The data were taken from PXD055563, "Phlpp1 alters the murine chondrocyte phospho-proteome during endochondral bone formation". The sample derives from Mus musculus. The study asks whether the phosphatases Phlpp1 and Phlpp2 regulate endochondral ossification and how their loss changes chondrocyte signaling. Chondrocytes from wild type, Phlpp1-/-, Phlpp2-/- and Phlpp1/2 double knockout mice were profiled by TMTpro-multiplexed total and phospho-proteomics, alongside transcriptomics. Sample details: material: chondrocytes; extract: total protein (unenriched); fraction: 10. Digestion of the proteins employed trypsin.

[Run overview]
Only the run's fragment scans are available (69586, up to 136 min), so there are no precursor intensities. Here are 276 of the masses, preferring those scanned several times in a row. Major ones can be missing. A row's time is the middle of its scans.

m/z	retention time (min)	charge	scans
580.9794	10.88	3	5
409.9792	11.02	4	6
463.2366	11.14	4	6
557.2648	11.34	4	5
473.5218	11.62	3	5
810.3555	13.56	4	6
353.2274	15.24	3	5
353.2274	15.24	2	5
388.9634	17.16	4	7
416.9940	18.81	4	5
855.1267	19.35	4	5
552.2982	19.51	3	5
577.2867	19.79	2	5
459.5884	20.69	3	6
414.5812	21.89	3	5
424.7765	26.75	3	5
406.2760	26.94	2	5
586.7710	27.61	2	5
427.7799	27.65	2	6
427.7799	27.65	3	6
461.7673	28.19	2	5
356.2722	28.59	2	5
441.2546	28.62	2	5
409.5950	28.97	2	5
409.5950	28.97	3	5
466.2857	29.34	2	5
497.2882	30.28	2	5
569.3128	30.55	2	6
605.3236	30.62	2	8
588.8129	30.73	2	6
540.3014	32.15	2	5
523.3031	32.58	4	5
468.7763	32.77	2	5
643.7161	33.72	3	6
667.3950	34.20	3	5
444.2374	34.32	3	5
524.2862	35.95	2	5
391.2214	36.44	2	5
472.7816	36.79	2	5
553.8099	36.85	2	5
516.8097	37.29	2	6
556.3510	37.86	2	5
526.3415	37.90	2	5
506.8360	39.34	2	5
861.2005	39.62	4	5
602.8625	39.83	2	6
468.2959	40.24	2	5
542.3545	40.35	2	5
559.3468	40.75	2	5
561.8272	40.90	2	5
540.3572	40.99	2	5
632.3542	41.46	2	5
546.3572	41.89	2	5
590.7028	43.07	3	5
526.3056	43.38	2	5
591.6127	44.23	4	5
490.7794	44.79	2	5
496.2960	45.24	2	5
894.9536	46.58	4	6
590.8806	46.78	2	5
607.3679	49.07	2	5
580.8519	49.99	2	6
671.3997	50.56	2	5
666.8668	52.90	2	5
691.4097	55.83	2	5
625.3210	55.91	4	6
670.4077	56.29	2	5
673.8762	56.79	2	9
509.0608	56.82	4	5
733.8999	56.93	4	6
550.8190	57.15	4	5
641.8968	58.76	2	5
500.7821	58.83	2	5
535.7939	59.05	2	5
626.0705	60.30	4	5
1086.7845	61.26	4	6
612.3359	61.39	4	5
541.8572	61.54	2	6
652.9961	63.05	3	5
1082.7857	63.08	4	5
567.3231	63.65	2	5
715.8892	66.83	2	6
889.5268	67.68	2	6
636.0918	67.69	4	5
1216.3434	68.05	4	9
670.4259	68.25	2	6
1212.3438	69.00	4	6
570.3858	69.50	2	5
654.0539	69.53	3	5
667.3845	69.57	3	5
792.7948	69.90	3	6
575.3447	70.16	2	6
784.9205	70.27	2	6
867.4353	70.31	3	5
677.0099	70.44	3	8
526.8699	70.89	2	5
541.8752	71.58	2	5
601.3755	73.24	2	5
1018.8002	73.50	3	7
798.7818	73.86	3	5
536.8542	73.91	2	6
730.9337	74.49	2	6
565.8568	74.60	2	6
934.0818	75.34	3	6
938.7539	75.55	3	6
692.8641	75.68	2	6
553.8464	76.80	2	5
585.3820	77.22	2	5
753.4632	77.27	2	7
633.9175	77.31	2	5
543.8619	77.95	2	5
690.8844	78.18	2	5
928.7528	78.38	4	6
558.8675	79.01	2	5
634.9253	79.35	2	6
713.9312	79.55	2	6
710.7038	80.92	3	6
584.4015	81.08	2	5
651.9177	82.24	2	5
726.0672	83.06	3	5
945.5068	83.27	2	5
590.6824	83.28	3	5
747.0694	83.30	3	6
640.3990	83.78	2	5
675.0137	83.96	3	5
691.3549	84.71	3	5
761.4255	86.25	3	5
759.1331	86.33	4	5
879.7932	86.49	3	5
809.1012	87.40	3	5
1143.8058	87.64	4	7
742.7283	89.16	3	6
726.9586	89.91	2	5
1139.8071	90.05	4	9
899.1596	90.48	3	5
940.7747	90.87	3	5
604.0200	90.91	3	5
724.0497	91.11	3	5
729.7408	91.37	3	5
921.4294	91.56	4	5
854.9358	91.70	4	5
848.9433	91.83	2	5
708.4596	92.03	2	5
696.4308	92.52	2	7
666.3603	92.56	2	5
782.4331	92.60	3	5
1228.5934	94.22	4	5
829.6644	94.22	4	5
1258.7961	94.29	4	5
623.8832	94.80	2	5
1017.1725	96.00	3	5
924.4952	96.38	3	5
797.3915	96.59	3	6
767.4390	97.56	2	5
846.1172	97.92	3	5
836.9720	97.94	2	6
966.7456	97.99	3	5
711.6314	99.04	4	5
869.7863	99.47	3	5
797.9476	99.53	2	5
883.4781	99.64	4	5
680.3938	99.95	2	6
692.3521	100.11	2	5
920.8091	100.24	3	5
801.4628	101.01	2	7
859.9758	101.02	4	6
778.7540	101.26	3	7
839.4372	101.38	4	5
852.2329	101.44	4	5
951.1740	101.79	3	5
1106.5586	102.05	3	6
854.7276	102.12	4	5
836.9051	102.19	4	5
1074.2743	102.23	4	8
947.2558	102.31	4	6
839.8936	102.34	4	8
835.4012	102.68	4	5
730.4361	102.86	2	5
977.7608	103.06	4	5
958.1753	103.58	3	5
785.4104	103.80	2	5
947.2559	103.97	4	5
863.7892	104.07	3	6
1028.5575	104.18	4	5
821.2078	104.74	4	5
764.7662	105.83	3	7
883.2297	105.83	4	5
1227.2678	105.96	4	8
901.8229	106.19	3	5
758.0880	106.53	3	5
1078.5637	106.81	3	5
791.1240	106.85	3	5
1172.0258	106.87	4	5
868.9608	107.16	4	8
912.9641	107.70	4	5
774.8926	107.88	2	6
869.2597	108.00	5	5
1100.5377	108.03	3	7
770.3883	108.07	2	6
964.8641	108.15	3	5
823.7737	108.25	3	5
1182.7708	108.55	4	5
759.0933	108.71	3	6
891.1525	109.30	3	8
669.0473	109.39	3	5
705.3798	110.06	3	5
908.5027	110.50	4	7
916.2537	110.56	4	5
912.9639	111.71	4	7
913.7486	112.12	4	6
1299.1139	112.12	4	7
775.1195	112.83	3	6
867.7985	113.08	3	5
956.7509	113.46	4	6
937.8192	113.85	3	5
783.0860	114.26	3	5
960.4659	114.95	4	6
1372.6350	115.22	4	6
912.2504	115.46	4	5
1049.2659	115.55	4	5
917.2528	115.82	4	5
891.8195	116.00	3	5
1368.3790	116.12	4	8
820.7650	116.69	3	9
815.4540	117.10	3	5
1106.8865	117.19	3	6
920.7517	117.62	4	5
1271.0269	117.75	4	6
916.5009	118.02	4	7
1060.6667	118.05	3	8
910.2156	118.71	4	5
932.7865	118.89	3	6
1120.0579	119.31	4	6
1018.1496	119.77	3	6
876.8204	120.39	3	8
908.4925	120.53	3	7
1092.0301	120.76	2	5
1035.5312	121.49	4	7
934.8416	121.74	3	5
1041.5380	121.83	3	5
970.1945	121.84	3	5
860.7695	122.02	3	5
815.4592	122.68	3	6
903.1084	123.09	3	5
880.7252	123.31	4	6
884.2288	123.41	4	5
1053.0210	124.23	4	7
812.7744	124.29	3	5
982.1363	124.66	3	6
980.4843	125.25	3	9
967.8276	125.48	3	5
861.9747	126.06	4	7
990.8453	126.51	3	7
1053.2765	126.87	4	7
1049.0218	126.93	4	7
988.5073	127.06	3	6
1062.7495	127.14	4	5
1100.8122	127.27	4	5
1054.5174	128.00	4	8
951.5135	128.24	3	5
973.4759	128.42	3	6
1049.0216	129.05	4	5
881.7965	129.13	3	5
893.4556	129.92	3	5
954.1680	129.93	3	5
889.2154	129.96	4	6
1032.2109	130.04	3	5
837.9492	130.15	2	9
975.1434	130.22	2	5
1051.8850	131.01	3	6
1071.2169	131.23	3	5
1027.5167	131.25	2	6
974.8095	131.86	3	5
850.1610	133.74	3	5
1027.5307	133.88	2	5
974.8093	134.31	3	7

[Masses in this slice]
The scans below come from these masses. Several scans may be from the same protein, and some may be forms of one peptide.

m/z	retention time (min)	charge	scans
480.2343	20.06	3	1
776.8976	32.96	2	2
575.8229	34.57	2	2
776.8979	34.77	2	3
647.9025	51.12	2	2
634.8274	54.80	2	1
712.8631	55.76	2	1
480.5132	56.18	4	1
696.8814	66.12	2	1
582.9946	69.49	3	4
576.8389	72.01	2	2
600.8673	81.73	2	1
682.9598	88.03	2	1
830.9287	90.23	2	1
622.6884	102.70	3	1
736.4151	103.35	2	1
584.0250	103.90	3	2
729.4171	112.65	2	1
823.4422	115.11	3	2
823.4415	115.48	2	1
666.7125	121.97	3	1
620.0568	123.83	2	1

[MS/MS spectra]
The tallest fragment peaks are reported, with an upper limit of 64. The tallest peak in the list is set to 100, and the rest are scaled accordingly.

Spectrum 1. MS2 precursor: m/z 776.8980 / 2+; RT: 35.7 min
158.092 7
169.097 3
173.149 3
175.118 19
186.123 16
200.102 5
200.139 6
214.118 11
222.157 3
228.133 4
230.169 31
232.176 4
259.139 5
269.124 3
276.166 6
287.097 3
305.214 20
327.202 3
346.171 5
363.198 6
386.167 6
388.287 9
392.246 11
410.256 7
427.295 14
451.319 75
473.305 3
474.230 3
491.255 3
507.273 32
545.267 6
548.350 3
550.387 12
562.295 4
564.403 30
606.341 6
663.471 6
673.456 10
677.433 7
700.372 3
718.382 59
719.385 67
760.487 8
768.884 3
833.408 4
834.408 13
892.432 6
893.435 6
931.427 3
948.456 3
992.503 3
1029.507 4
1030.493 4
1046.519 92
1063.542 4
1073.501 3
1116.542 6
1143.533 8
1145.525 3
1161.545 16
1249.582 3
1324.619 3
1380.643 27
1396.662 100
Annotated peaks: 158.092 (y1-NH3), 175.118 (y1), 228.133 (internal-GVA), 259.139 (y2-NH3), 276.166 (y2), 287.097 (internal-NDG), 305.214 (intact tag), 346.171 (y3-NH3), 363.198 (y3), 386.167 (internal-VNDG), 392.246 (b1), 474.230 (y9++), 491.255 (y4), 507.273 (b2), 545.267 (y5-NH3), 562.295 (y5), 606.341 (b3), 700.372 (y7-H2O), 718.382 (y7), 833.408 (y8), 892.432 (b6), 893.435 (b6 13C), 1046.519 (y10), 1143.533 (y11-H2O), 1161.545 (y11)
Best candidate: (+304.21)-SN(+0.98)VNDGVAQSTR [firm]
Protein: Triosephosphate isomerase (Tpi1, P17751)

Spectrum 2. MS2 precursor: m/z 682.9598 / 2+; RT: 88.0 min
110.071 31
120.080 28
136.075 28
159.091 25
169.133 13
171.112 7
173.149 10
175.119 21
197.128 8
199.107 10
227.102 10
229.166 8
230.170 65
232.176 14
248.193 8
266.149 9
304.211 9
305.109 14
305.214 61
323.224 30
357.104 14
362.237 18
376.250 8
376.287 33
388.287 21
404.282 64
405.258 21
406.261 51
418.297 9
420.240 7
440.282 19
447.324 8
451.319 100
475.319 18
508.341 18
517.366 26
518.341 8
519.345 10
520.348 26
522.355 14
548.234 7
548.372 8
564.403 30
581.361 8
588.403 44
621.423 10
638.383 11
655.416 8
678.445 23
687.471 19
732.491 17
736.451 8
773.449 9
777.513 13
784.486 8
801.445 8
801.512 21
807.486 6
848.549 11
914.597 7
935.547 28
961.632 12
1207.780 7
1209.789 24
Annotated peaks: 305.214 (intact tag), 376.287 (a1), 404.282 (b1), 451.319 (y1), 517.366 (b2), 564.403 (y2), 588.403 (b3), 678.445 (y3), 687.471 (b4), 777.513 (y4), 784.486 (b5-NH3), 801.512 (b5), 848.549 (y5), 914.597 (b6), 961.632 (y6)
Best candidate: (+304.21)-VIAVNLK(+304.21) [firm]
Protein: (3R)-3-hydroxyacyl-CoA dehydrogenase (Hsd17b8, P50171)

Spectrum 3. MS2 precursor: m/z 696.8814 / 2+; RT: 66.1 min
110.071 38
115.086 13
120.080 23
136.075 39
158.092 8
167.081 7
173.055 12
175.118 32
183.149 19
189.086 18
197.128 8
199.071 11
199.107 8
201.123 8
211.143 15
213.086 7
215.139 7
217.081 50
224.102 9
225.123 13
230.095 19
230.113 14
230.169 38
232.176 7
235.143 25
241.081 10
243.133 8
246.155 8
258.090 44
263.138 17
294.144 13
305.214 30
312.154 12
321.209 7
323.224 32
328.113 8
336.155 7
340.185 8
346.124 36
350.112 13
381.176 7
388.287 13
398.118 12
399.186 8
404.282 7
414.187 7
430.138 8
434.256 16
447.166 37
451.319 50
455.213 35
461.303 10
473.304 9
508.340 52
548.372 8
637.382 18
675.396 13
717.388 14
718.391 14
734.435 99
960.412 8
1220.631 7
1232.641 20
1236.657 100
Annotated peaks: 189.086 (a2), 199.071 (b2-H2O), 217.081 (b2), 305.214 (intact tag), 328.113 (b3-H2O), 340.185 (internal-LPE), 346.124 (b3), 451.319 (y1), 508.340 (y2), 637.382 (y3), 734.435 (y4)
Best candidate: SEELSLPEGK(+304.21) [firm]
Protein: Unconventional myosin-XVIIIa (Myo18a, Q9JMH9)

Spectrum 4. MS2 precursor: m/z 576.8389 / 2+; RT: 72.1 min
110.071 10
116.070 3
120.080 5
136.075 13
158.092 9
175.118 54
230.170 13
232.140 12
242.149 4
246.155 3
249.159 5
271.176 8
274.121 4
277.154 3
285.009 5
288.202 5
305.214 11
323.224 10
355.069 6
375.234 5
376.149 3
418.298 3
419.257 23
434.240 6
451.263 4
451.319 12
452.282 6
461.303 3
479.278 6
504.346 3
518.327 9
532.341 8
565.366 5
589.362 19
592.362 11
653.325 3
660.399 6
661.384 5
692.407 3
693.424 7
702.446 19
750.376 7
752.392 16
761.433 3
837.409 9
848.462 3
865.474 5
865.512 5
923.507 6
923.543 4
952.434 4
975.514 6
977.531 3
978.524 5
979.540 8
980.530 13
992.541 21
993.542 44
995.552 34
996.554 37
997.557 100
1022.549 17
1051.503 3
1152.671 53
Annotated peaks: 158.092 (y1-NH3), 175.118 (y1), 271.176 (y2-NH3), 288.202 (y2), 305.214 (intact tag), 479.278 (b2), 592.362 (b3), 752.392 (b4), 761.433 (y6), 865.474 (b5), 1152.671 (prec)
Best candidate: (+304.21)-SSIC(+57.02)LLR [firm]
Protein: Cell division cycle protein 16 homolog (Cdc16, Q8R349) (or a close relative)

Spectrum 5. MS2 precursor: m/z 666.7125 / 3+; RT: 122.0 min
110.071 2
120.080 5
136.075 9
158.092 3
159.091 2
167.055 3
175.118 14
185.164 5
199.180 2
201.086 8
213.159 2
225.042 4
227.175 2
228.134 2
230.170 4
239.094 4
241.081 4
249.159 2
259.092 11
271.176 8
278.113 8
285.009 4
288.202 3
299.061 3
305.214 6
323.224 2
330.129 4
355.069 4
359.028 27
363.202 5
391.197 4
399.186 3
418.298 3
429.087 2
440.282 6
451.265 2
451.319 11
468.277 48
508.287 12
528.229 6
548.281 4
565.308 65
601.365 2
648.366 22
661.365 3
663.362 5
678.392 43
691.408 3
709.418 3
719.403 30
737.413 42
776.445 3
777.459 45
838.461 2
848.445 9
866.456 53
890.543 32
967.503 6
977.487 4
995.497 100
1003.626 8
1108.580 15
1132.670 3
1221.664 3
Annotated peaks: 136.075 (imm(Y)), 158.092 (y1-NH3), 175.118 (y1), 185.164 (internal-LV-CO), 199.180 (internal-IL-CO), 201.086 (internal-AE), 213.159 (internal-LV), 227.175 (internal-IL), 228.134 (internal-LGG), 241.081 (internal-EE-H2O), 259.092 (internal-EE), 271.176 (y2-NH3), 278.113 (internal-GGY), 288.202 (y2), 305.214 (intact tag), 330.129 (internal-AEE), 391.197 (internal-LGGY), 399.186 (internal-PTAE), 440.282 (a1), 451.265 (y3), 468.277 (b1), 508.287 (y4), 528.229 (internal-PTAEE), 548.281 (y5-NH3), 565.308 (y5), 648.366 (b3-H2O), 661.365 (y6-NH3), 678.392 (y6), 709.418 (a4), 719.403 (b4-H2O), 737.413 (b4), 777.459 (y7), 838.461 (a5), 848.445 (b5-H2O), 866.456 (b5), 890.543 (y8), 967.503 (a6), 977.487 (b6-H2O), 995.497 (b6), 1003.626 (y9), 1108.580 (b7), 1132.670 (y10), 1221.664 (b8)
Best candidate: (+304.21)-YPTAEEILVLGGYLR [firm]
Protein: Phostensin (Ppp1r18, Q8BQ30)

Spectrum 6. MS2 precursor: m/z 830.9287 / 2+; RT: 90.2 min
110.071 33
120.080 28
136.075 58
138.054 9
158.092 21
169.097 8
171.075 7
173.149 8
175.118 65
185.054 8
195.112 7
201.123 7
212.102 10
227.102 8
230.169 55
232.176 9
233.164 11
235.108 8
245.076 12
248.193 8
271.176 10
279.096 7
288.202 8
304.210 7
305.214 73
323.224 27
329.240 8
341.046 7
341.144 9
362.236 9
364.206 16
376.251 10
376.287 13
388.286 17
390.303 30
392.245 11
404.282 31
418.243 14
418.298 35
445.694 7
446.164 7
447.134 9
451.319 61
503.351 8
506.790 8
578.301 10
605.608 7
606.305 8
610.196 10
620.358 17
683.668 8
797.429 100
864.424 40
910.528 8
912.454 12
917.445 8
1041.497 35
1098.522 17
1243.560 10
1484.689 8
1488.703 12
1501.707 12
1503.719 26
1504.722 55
Annotated peaks: 120.080 (imm(F)), 136.075 (imm(Y)), 158.092 (y1-NH3), 175.118 (y1), 235.108 (internal-YA), 245.076 (internal-DE), 271.176 (y2-NH3), 279.096 (internal-DY), 288.202 (y2), 305.214 (intact tag), 390.303 (a1), 418.243 (y3-NH3), 418.298 (b1), 447.134 (internal-SDED), 620.358 (b3), 797.429 (y6), 864.424 (b5), 912.454 (y7), 1041.497 (y8), 1098.522 (b7), 1243.560 (y10)
Best candidate: (+304.21)-LSDEDYAQFIR [firm]
Protein: Small ribosomal subunit protein uS9m (Mrps9, Q9D7N3)

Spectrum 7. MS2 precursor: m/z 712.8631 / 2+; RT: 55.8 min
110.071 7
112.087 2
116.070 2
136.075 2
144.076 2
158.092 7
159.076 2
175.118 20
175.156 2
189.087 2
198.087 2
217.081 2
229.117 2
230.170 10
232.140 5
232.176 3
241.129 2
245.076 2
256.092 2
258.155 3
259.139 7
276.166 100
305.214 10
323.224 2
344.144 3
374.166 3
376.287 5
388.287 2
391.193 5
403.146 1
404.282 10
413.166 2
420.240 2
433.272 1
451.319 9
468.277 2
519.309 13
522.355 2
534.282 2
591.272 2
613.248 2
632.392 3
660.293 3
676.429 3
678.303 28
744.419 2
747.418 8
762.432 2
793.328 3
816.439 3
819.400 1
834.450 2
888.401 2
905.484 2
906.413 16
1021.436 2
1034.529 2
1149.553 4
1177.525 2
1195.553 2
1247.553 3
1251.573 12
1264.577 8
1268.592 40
Annotated peaks: 112.087 (imm(R-NH3)), 158.092 (y1-NH3), 159.076 (internal-SA), 175.118 (y1), 189.087 (internal-DT-CO), 217.081 (internal-DT), 229.117 (internal-DL), 245.076 (internal-ED), 258.155 (y2-H2O), 259.139 (y2-NH3), 276.166 (y2), 305.214 (intact tag), 344.144 (internal-DLD), 374.166 (y3-NH3), 376.287 (a1), 391.193 (y3), 403.146 (internal-DSAE), 404.282 (b1), 519.309 (b2), 591.272 (y5), 632.392 (b3), 660.293 (y6-H2O), 678.303 (y6), 747.418 (b4), 793.328 (y7), 816.439 (b5-H2O), 834.450 (b5), 888.401 (y8-H2O), 905.484 (b6), 906.413 (y8), 1021.436 (y9), 1034.529 (b7), 1149.553 (b8)
Best candidate: (+304.21)-VDLDSAEDTR [firm]
Protein: DENN domain-containing protein 4C (Dennd4c, A6H8H2)

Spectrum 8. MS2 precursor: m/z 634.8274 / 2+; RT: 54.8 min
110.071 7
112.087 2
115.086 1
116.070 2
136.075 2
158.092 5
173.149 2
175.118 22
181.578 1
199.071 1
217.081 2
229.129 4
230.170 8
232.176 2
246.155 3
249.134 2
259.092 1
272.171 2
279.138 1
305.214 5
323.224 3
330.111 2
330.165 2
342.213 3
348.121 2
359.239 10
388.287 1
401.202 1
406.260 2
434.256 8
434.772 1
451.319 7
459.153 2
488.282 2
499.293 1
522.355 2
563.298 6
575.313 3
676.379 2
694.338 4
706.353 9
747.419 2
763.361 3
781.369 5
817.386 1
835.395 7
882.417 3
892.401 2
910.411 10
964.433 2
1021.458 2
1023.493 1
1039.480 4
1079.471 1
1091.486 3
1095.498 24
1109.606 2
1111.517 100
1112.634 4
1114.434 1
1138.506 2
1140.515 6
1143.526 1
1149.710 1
Annotated peaks: 112.087 (imm(R-NH3)), 158.092 (y1-NH3), 175.118 (y1), 229.129 (y2-NH3), 246.155 (y2), 305.214 (intact tag), 330.111 (internal-EMS-H2O), 330.165 (internal-SEL), 342.213 (y3-NH3), 348.121 (internal-EMS), 359.239 (y3), 401.202 (internal-SELA), 406.260 (a1), 434.256 (b1), 488.282 (y4), 563.298 (b2), 575.313 (y5), 694.338 (b3), 706.353 (y6), 763.361 (b4-H2O), 781.369 (b4), 817.386 (y7-H2O), 835.395 (y7), 882.417 (a5), 892.401 (b5-H2O), 910.411 (b5), 1023.493 (b6)
Best candidate: (+304.21)-EEMSELAR [firm]
Protein: Unconventional myosin-XVIIIa (Myo18a, Q9JMH9)

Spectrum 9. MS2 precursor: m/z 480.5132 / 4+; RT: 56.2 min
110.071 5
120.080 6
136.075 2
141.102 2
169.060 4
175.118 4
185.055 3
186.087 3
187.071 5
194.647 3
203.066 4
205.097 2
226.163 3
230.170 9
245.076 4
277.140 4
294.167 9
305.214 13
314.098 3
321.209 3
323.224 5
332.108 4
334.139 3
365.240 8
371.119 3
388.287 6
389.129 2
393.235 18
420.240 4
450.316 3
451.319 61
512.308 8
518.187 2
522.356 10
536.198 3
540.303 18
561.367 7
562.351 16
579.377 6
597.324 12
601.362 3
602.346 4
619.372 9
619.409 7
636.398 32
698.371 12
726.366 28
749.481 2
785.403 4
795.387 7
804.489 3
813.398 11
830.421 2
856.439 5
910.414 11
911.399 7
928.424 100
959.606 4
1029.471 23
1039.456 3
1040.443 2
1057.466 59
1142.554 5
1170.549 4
Annotated peaks: 110.071 (imm(H)), 120.080 (imm(F)), 169.060 (internal-GE-H2O), 185.055 (internal-SD-H2O), 186.087 (internal-GQ), 187.071 (internal-GE), 203.066 (internal-SD), 205.097 (internal-FG), 226.163 (y1++), 245.076 (internal-DE), 277.140 (b2-NH3), 294.167 (b2), 305.214 (intact tag), 314.098 (internal-ESD-H2O), 332.108 (internal-ESD), 334.139 (internal-FGE), 365.240 (a3), 389.129 (internal-GESD), 393.235 (b3), 451.319 (y1), 512.308 (a4), 540.303 (b4), 561.367 (y2-H2O), 562.351 (y2-NH3), 579.377 (y2), 597.324 (b5), 619.372 (y3-NH3), 636.398 (y3), 698.371 (a6), 726.366 (b6), 749.481 (y4), 785.403 (a7), 795.387 (b7-H2O), 813.398 (b7), 910.414 (b8-H2O), 911.399 (b8-NH3), 928.424 (b8), 1029.471 (a9), 1039.456 (b9-H2O), 1040.443 (b9-NH3), 1057.466 (b9), 1142.554 (a10), 1170.549 (b10)
Best candidate: RHVFGESDELIGQK(+304.21) [firm]
Protein: Triosephosphate isomerase (Tpi1, P17751)

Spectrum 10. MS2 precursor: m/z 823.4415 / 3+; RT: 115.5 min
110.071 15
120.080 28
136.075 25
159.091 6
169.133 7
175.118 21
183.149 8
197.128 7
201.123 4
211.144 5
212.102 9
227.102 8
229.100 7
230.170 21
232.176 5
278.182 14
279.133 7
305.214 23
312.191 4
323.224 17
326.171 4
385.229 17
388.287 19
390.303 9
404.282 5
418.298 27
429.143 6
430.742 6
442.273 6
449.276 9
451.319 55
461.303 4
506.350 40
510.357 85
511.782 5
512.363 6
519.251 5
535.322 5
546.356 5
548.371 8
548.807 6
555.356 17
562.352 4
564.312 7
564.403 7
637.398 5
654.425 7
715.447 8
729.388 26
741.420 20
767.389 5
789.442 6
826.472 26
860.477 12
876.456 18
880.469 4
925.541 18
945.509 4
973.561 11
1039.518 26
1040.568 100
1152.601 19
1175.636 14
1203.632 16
Annotated peaks: 110.071 (imm(H)), 120.080 (imm(F)), 136.075 (imm(Y)), 175.118 (y1), 183.149 (internal-PI-CO), 211.144 (internal-PI), 278.182 (b2++), 305.214 (intact tag), 312.191 (internal-PIT), 385.229 (b4++), 390.303 (a1), 418.298 (b1), 511.782 (b7-H2O++), 519.251 (y4), 555.356 (b2), 654.425 (b3), 729.388 (y6), 826.472 (b5), 876.456 (y7), 925.541 (b6), 1039.518 (y8), 1040.568 (b7), 1152.601 (y9), 1175.636 (a8), 1203.632 (b8)
Best candidate: (+304.21)-IHVN(+0.98)GVDYLIYFPITQDR [firm]
Protein: Small ribosomal subunit protein uS9m (Mrps9, Q9D7N3)

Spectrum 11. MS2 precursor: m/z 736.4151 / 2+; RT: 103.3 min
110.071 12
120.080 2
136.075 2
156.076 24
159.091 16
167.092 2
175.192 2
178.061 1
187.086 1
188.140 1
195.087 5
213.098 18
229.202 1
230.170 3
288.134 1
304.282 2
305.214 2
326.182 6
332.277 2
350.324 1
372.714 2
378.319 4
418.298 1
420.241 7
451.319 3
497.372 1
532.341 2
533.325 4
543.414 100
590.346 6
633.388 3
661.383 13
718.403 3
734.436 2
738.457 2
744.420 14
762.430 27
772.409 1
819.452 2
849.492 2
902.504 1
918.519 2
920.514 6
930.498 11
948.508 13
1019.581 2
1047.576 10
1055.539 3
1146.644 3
Annotated peaks: 110.071 (imm(H)), 156.076 (y1), 159.091 (imm(W)), 195.087 (y2-H2O), 213.098 (y2), 288.134 (internal-TW), 305.214 (intact tag), 326.182 (y3), 420.241 (b1), 533.325 (b2), 590.346 (b3), 633.388 (a4), 661.383 (b4), 734.436 (a5), 744.420 (b5-H2O), 762.430 (b5), 920.514 (a6), 930.498 (b6-H2O), 948.508 (b6), 1019.581 (a7), 1047.576 (b7), 1146.644 (b8)
Best candidate: (+304.21)-DLGATWVVLGH [firm]
Protein: Triosephosphate isomerase (Tpi1, P17751)

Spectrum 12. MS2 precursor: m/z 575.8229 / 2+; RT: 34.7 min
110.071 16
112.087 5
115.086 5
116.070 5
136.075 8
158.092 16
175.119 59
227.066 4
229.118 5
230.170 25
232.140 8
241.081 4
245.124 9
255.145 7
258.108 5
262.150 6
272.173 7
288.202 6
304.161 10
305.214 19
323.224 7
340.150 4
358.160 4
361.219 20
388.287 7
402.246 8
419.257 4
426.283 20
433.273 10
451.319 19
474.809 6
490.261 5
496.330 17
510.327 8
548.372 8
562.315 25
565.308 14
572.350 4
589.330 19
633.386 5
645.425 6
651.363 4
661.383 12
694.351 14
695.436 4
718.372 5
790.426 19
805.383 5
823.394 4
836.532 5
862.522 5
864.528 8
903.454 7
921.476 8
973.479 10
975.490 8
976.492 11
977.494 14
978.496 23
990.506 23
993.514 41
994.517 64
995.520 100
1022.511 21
Annotated peaks: 112.087 (imm(R-NH3)), 158.092 (y1-NH3), 175.119 (y1), 245.124 (y2-NH3), 262.150 (y2), 305.214 (intact tag), 340.150 (internal-EVE-H2O), 358.160 (internal-EVE), 361.219 (y3), 433.273 (b1), 490.261 (y4), 562.315 (b2), 589.330 (y5), 633.386 (a3), 661.383 (b3), 718.372 (y6), 790.426 (b4)
Best candidate: (+304.21)-QEVEVSR [firm]
Protein: Ubiquitin carboxyl-terminal hydrolase 10 (Usp10, P52479)

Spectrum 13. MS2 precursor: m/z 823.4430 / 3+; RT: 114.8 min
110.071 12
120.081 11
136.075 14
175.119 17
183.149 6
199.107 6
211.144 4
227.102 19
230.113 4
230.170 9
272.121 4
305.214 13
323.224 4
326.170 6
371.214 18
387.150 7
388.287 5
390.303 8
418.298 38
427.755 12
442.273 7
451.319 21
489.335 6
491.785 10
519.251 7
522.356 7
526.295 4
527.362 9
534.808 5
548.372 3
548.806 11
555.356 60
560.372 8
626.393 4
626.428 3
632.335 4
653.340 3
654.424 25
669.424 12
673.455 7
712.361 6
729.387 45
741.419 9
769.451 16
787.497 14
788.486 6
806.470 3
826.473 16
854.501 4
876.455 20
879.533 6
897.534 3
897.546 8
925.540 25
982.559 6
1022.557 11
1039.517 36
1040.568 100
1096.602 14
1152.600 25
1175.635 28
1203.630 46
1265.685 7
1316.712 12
The same precursor as scan 10. Shared peaks include scan 10's b7, b8, y1, y4, y6, y7, y8 and y9.
Annotated peaks: 110.071 (imm(H)), 120.081 (imm(F)), 136.075 (imm(Y)), 175.119 (y1), 183.149 (internal-PI-CO), 211.144 (internal-PI), 230.113 (internal-TQ), 272.121 (internal-VN(+0.98)G), 305.214 (intact tag), 387.150 (internal-N(+0.98)GVD), 390.303 (a1), 418.298 (b1), 519.251 (y4), 527.362 (a2), 555.356 (b2), 626.428 (a3), 632.335 (y5), 654.424 (b3), 712.361 (y6-NH3), 729.387 (y6), 769.451 (b4), 826.473 (b5), 876.455 (y7), 897.546 (a6), 925.540 (b6), 1022.557 (b7-H2O), 1039.517 (y8), 1040.568 (b7), 1152.600 (y9), 1175.635 (a8), 1203.630 (b8), 1265.685 (y10), 1316.712 (b9)
Best candidate: (+304.21)-IHVN(+0.98)GVDYLIYFPITQDR [firm]
Protein: Small ribosomal subunit protein uS9m (Mrps9, Q9D7N3)

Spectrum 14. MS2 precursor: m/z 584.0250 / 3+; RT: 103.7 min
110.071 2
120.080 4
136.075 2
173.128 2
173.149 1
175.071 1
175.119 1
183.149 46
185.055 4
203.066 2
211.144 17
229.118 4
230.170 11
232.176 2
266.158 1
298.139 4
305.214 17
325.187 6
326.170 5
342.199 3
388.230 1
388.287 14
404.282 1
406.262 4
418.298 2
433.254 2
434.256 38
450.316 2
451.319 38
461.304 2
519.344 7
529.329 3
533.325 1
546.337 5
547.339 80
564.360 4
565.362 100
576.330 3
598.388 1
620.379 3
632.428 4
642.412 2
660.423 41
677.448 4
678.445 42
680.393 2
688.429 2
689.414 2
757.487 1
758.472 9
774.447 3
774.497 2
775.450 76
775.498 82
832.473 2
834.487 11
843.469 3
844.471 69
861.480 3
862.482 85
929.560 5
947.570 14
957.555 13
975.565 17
Annotated peaks: 175.071 (internal-DS-CO), 183.149 (internal-LP-CO), 185.055 (internal-DS-H2O), 203.066 (internal-DS), 211.144 (internal-LP), 229.118 (internal-LD), 305.214 (intact tag), 325.187 (internal-PLN), 342.199 (internal-LLD), 406.262 (a1), 434.256 (b1), 451.319 (y1), 519.344 (a2), 529.329 (b2-H2O), 547.339 (b2), 565.362 (y2), 632.428 (a3), 642.412 (b3-H2O), 660.423 (b3), 678.445 (y3), 757.487 (y4-H2O), 758.472 (y4-NH3), 775.450 (b4), 775.498 (y4), 834.487 (a5), 844.471 (b5-H2O), 862.482 (b5), 947.570 (a6), 957.555 (b6-H2O), 975.565 (b6)
Best candidate: (+304.21)-ELLDSLPLNK(+304.21) [firm]
Protein: Cell division cycle protein 16 homolog (Cdc16, Q8R349)

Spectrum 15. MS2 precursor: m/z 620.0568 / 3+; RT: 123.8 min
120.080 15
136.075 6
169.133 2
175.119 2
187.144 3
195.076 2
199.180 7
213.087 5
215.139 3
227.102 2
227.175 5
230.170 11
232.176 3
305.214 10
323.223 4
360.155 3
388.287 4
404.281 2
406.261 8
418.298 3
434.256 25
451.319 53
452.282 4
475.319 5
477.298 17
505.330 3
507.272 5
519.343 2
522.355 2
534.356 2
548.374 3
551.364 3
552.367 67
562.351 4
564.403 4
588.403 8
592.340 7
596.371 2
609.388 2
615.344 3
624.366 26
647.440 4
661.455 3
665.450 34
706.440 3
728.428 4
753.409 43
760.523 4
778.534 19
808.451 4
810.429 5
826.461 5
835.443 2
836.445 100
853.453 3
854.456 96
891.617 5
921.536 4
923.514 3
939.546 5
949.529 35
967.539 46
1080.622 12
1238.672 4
Annotated peaks: 120.080 (imm(F)), 187.144 (internal-TI-CO), 199.180 (internal-II-CO), 215.139 (internal-TI), 227.175 (internal-II), 305.214 (intact tag), 406.261 (b1), 451.319 (y1), 477.298 (b2), 534.356 (y2-H2O), 552.367 (y2), 596.371 (a3), 609.388 (y8-NH3++), 624.366 (b3), 647.440 (y3-H2O), 665.450 (y3), 753.409 (b4), 760.523 (y4-H2O), 778.534 (y4), 826.461 (a5), 836.445 (b5-H2O), 854.456 (b5), 891.617 (y5), 939.546 (a6), 949.529 (b6-H2O), 967.539 (b6), 1080.622 (b7)
Best candidate: (+304.21)-TAFETIILLTK(+304.21) [firm]
Protein: GTP-binding protein 10 (Gtpbp10, Q8K013)

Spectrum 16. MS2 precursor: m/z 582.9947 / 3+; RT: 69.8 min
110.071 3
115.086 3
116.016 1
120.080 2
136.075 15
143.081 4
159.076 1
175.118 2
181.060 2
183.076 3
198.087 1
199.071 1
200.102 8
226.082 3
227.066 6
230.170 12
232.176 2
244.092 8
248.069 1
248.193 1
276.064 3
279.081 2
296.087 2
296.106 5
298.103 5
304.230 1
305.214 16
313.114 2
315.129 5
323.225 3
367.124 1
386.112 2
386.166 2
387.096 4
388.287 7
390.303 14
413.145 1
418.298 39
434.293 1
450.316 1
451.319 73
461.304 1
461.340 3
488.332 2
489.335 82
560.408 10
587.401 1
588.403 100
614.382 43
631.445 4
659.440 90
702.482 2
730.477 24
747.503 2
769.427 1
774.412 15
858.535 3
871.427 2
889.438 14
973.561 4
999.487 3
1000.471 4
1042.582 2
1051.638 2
Annotated peaks: 115.086 (internal-AA-CO), 136.075 (imm(Y)), 143.081 (internal-AA), 200.102 (internal-AQ), 244.092 (internal-QN(+0.98)), 248.069 (internal-N(+0.98)C(+57.02)-CO), 276.064 (internal-N(+0.98)C(+57.02)), 305.214 (intact tag), 315.129 (internal-AQN(+0.98)), 386.166 (internal-AAQN(+0.98)), 390.303 (a1), 418.298 (b1), 434.293 (y1-NH3), 451.319 (y1), 461.340 (a2), 489.335 (b2), 560.408 (a3), 588.403 (b3), 614.382 (y2), 631.445 (a4), 659.440 (b4), 702.482 (a5), 730.477 (b5), 774.412 (y3), 858.535 (b6), 871.427 (y4-H2O), 889.438 (y4), 973.561 (b7), 1000.471 (y5-NH3)
Best candidate: (+304.21)-IAVAAQN(+0.98)C(+57.02)YK(+304.21) [firm]
Protein: Triosephosphate isomerase (Tpi1, P17751)

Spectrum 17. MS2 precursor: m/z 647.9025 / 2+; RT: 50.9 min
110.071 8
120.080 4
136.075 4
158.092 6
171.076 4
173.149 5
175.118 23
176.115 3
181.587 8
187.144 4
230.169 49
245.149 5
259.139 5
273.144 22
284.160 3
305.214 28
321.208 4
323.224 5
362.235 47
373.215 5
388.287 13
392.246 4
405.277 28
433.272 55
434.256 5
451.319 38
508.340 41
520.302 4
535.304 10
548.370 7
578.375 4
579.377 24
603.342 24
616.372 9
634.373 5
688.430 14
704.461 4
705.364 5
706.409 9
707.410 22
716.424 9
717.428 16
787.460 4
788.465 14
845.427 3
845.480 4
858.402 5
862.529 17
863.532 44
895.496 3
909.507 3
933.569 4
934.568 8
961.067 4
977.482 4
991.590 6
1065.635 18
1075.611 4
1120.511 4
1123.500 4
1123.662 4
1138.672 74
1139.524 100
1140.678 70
Annotated peaks: none made
Best candidate: no confident match

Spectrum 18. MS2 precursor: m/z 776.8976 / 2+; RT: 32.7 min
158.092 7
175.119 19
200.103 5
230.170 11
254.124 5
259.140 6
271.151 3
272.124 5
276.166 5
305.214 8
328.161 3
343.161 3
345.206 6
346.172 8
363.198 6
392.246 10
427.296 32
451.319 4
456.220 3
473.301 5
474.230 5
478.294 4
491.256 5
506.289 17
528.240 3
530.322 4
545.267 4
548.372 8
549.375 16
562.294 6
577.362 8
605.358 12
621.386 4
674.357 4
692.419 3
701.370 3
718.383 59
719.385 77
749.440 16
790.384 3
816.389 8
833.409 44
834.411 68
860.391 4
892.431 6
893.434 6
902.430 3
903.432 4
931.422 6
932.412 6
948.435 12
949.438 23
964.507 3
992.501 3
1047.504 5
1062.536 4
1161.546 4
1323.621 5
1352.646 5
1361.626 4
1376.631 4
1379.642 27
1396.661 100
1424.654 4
Same precursor as scan 1, but 3 min earlier. A modification may sit on another residue here, which would move the fragments between the two sites. Shared peaks include that scan's y1, y2, y3, y4, y5, y7, y8 and y11.
Annotated peaks: 158.092 (y1-NH3), 175.119 (y1), 259.140 (y2-NH3), 272.124 (internal-DGV), 276.166 (y2), 305.214 (intact tag), 343.161 (internal-DGVA), 346.172 (y3-NH3), 363.198 (y3), 392.246 (b1), 474.230 (y4-NH3), 478.294 (a2), 491.256 (y4), 506.289 (b2), 545.267 (y5-NH3), 562.294 (y5), 577.362 (a3), 605.358 (b3), 718.383 (y7), 816.389 (y8-NH3), 833.409 (y8), 892.431 (b6), 893.434 (b6 13C), 948.435 (y9), 1047.504 (y10), 1062.536 (b8), 1161.546 (y11)
Best candidate: (+304.21)-SNVN(+0.98)DGVAQSTR [firm]
Protein: Triosephosphate isomerase (Tpi1, P17751)

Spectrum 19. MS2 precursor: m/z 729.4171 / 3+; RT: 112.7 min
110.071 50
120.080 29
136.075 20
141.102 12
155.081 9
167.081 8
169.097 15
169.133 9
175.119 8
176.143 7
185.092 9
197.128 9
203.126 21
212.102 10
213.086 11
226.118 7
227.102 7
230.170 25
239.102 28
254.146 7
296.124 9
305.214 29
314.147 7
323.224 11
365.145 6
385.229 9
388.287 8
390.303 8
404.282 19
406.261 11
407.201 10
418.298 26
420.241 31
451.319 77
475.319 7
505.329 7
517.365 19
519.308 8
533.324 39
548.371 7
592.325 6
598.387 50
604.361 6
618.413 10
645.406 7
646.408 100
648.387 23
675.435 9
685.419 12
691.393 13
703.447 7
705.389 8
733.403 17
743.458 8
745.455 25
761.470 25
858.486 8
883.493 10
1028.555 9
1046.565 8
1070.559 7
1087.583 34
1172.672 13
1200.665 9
Annotated peaks: 120.080 (imm(F)), 212.102 (internal-GGP), 226.118 (internal-GPA), 305.214 (intact tag), 420.241 (b1), 451.319 (y1), 505.329 (a2), 533.324 (b2), 598.387 (y2), 618.413 (a3), 646.408 (b3), 743.458 (b4), 745.455 (y3), 858.486 (b5), 1028.555 (b7-H2O), 1046.565 (b7)
Best candidate: (+304.21)-DILPDTSLGGPAFFK(+304.21) [firm]
Protein: Pleckstrin homology domain-containing family M member 1 (Plekhm1, Q7TSI1)

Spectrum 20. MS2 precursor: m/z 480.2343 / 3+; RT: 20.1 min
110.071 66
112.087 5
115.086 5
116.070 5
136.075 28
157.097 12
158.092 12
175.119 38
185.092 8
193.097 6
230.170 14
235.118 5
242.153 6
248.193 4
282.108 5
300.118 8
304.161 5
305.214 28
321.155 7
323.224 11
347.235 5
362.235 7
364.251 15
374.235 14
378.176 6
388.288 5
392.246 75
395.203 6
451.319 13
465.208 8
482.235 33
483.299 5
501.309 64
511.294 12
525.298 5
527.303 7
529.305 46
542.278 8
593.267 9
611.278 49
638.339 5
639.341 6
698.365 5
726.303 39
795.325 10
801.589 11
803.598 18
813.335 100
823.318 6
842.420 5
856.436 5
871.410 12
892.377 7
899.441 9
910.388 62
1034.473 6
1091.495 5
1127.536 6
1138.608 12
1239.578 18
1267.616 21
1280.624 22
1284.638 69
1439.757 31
Annotated peaks: 110.071 (imm(H)), 112.087 (imm(R-NH3)), 136.075 (imm(Y)), 157.097 (internal-PS-CO), 158.092 (y1-NH3), 175.119 (y1), 185.092 (internal-PS), 235.118 (internal-HP), 282.108 (internal-PSD-H2O), 300.118 (internal-PSD), 305.214 (intact tag), 321.155 (y2-NH3), 364.251 (a1), 378.176 (y3-NH3), 392.246 (b1), 395.203 (y3), 465.208 (y4-NH3), 482.235 (y4), 501.309 (a2), 511.294 (b2-H2O), 529.305 (b2), 593.267 (y5-H2O), 611.278 (y5), 726.303 (y6), 795.325 (y7-H2O), 813.335 (y7), 892.377 (y8-H2O), 910.388 (y8)
Best candidate: (+304.21)-SHPSDESGYR [firm]
Protein: Isoform 2 of Periphilin-1 (Pphln1, Q8K2H1-2) (or a close relative)

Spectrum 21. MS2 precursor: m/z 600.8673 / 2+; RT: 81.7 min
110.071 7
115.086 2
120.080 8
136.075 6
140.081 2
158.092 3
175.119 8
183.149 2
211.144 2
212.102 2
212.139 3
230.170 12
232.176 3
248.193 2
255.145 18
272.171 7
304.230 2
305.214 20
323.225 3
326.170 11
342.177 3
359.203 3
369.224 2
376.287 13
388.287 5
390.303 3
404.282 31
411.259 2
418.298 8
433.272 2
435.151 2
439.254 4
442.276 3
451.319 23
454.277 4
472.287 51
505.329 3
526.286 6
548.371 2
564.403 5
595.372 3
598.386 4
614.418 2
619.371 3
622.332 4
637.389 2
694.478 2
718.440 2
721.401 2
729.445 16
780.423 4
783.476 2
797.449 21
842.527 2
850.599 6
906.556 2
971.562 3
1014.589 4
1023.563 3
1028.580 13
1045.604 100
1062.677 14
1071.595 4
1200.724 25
Annotated peaks: 158.092 (y1-NH3), 175.119 (y1), 255.145 (y2-NH3), 272.171 (y2), 305.214 (intact tag), 326.170 (internal-PLD), 342.177 (y3-NH3), 359.203 (y3), 376.287 (a1), 404.282 (b1), 439.254 (internal-PLDL), 454.277 (y4-H2O), 472.287 (y4), 526.286 (internal-PLDLS), 614.418 (b3), 729.445 (b4), 780.423 (y7-NH3), 797.449 (y7), 842.527 (b5), 1200.724 (prec)
Best candidate: (+304.21)-VPLDLSPR [firm]
Protein: E3 ubiquitin-protein ligase AMFR (Amfr, Q9R049)

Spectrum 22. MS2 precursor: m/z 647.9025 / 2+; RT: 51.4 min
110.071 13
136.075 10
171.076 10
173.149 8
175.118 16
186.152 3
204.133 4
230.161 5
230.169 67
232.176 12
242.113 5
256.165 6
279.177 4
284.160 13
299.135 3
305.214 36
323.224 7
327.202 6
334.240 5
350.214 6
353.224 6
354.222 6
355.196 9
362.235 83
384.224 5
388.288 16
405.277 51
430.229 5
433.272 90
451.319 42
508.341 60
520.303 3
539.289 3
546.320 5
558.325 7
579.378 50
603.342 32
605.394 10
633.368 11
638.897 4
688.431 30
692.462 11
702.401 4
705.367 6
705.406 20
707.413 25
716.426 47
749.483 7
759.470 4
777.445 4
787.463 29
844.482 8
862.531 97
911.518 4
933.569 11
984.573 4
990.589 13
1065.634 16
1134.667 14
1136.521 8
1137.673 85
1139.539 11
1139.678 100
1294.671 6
Annotated peaks: none made
Best candidate: no confident match

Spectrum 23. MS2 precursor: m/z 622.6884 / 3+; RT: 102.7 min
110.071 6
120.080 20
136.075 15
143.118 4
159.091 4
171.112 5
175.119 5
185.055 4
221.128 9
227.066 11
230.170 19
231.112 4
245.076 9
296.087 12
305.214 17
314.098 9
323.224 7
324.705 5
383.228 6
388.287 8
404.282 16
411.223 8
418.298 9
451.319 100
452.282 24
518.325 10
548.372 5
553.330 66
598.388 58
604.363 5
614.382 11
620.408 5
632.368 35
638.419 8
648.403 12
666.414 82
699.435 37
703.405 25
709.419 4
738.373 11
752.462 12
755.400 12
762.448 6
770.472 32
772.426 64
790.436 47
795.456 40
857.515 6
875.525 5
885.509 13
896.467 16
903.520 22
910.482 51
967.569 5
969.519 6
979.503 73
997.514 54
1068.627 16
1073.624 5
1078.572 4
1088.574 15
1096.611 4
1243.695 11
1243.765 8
Annotated peaks: 120.080 (imm(F)), 143.118 (internal-VA-CO), 171.112 (internal-VA), 227.066 (internal-ED-H2O), 245.076 (internal-ED), 305.214 (intact tag), 451.319 (y1), 452.282 (b1), 553.330 (b2), 598.388 (y2), 638.419 (a3), 648.403 (b3-H2O), 666.414 (b3), 699.435 (y3), 752.462 (y4-H2O), 770.472 (y4), 795.456 (b4), 910.482 (b5), 969.519 (a6), 979.503 (b6-H2O), 997.514 (b6), 1078.572 (b7-H2O)
Best candidate: (+304.21)-FTIEDSVATFK(+304.21) [firm]
Protein: Ras GTPase-activating protein 2 (Rasa2, P58069)

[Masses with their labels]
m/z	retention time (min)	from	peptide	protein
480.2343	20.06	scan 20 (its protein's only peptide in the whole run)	(+304.21)-SHPSDESGYR	Pphln1 (or a close relative) (rests on one peptide)
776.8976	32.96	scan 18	(+304.21)-SNVN(+0.98)DGVAQSTR	Tpi1
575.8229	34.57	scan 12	(+304.21)-QEVEVSR	Usp10
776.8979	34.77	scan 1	(+304.21)-SN(+0.98)VNDGVAQSTR	Tpi1
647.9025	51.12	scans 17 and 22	no label	-
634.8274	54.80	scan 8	(+304.21)-EEMSELAR	Myo18a
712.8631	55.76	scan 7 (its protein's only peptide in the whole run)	(+304.21)-VDLDSAEDTR	Dennd4c (rests on one peptide)
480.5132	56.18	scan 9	RHVFGESDELIGQK(+304.21)	Tpi1
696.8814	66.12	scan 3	SEELSLPEGK(+304.21)	Myo18a
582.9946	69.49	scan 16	(+304.21)-IAVAAQN(+0.98)C(+57.02)YK(+304.21)	Tpi1
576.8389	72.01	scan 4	(+304.21)-SSIC(+57.02)LLR	Cdc16 (or a close relative)
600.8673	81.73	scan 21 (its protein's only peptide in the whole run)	(+304.21)-VPLDLSPR	Amfr (rests on one peptide)
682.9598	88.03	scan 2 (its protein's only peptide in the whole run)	(+304.21)-VIAVNLK(+304.21)	Hsd17b8 (rests on one peptide)
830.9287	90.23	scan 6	(+304.21)-LSDEDYAQFIR	Mrps9
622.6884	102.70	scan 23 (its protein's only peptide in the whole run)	(+304.21)-FTIEDSVATFK(+304.21)	Rasa2 (rests on one peptide)
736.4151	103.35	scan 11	(+304.21)-DLGATWVVLGH	Tpi1
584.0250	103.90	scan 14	(+304.21)-ELLDSLPLNK(+304.21)	Cdc16
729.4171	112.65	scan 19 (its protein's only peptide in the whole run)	(+304.21)-DILPDTSLGGPAFFK(+304.21)	Plekhm1 (rests on one peptide)
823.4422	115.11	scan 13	(+304.21)-IHVN(+0.98)GVDYLIYFPITQDR	Mrps9
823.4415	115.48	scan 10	(+304.21)-IHVN(+0.98)GVDYLIYFPITQDR	Mrps9
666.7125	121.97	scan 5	(+304.21)-YPTAEEILVLGGYLR	Ppp1r18
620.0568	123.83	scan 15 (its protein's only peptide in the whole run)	(+304.21)-TAFETIILLTK(+304.21)	Gtpbp10 (rests on one peptide)

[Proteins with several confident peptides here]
- Scans 1, 9, 11, 16 and 18: 4 peptides of Triosephosphate isomerase (Tpi1, P17751). These scans cover residues 60-69, 86-96, 100-113 and 195-206 of its 249 residues.
- Scans 3 and 8: 2 peptides of Unconventional myosin-XVIIIa (Myo18a, Q9JMH9). These scans cover residues 368-377 and 1881-1888 of its 2050 residues.
- Scans 4 and 14: 2 peptides of Cell division cycle protein 16 homolog (Cdc16, Q8R349). These scans cover residues 130-136 and 183-192 of its 620 residues. 1 of the peptides could also come from a close relative.
- Scans 6, 10 and 13: 2 peptides of Small ribosomal subunit protein uS9m (Mrps9, Q9D7N3). These scans cover residues 207-217 and 287-304 of its 390 residues.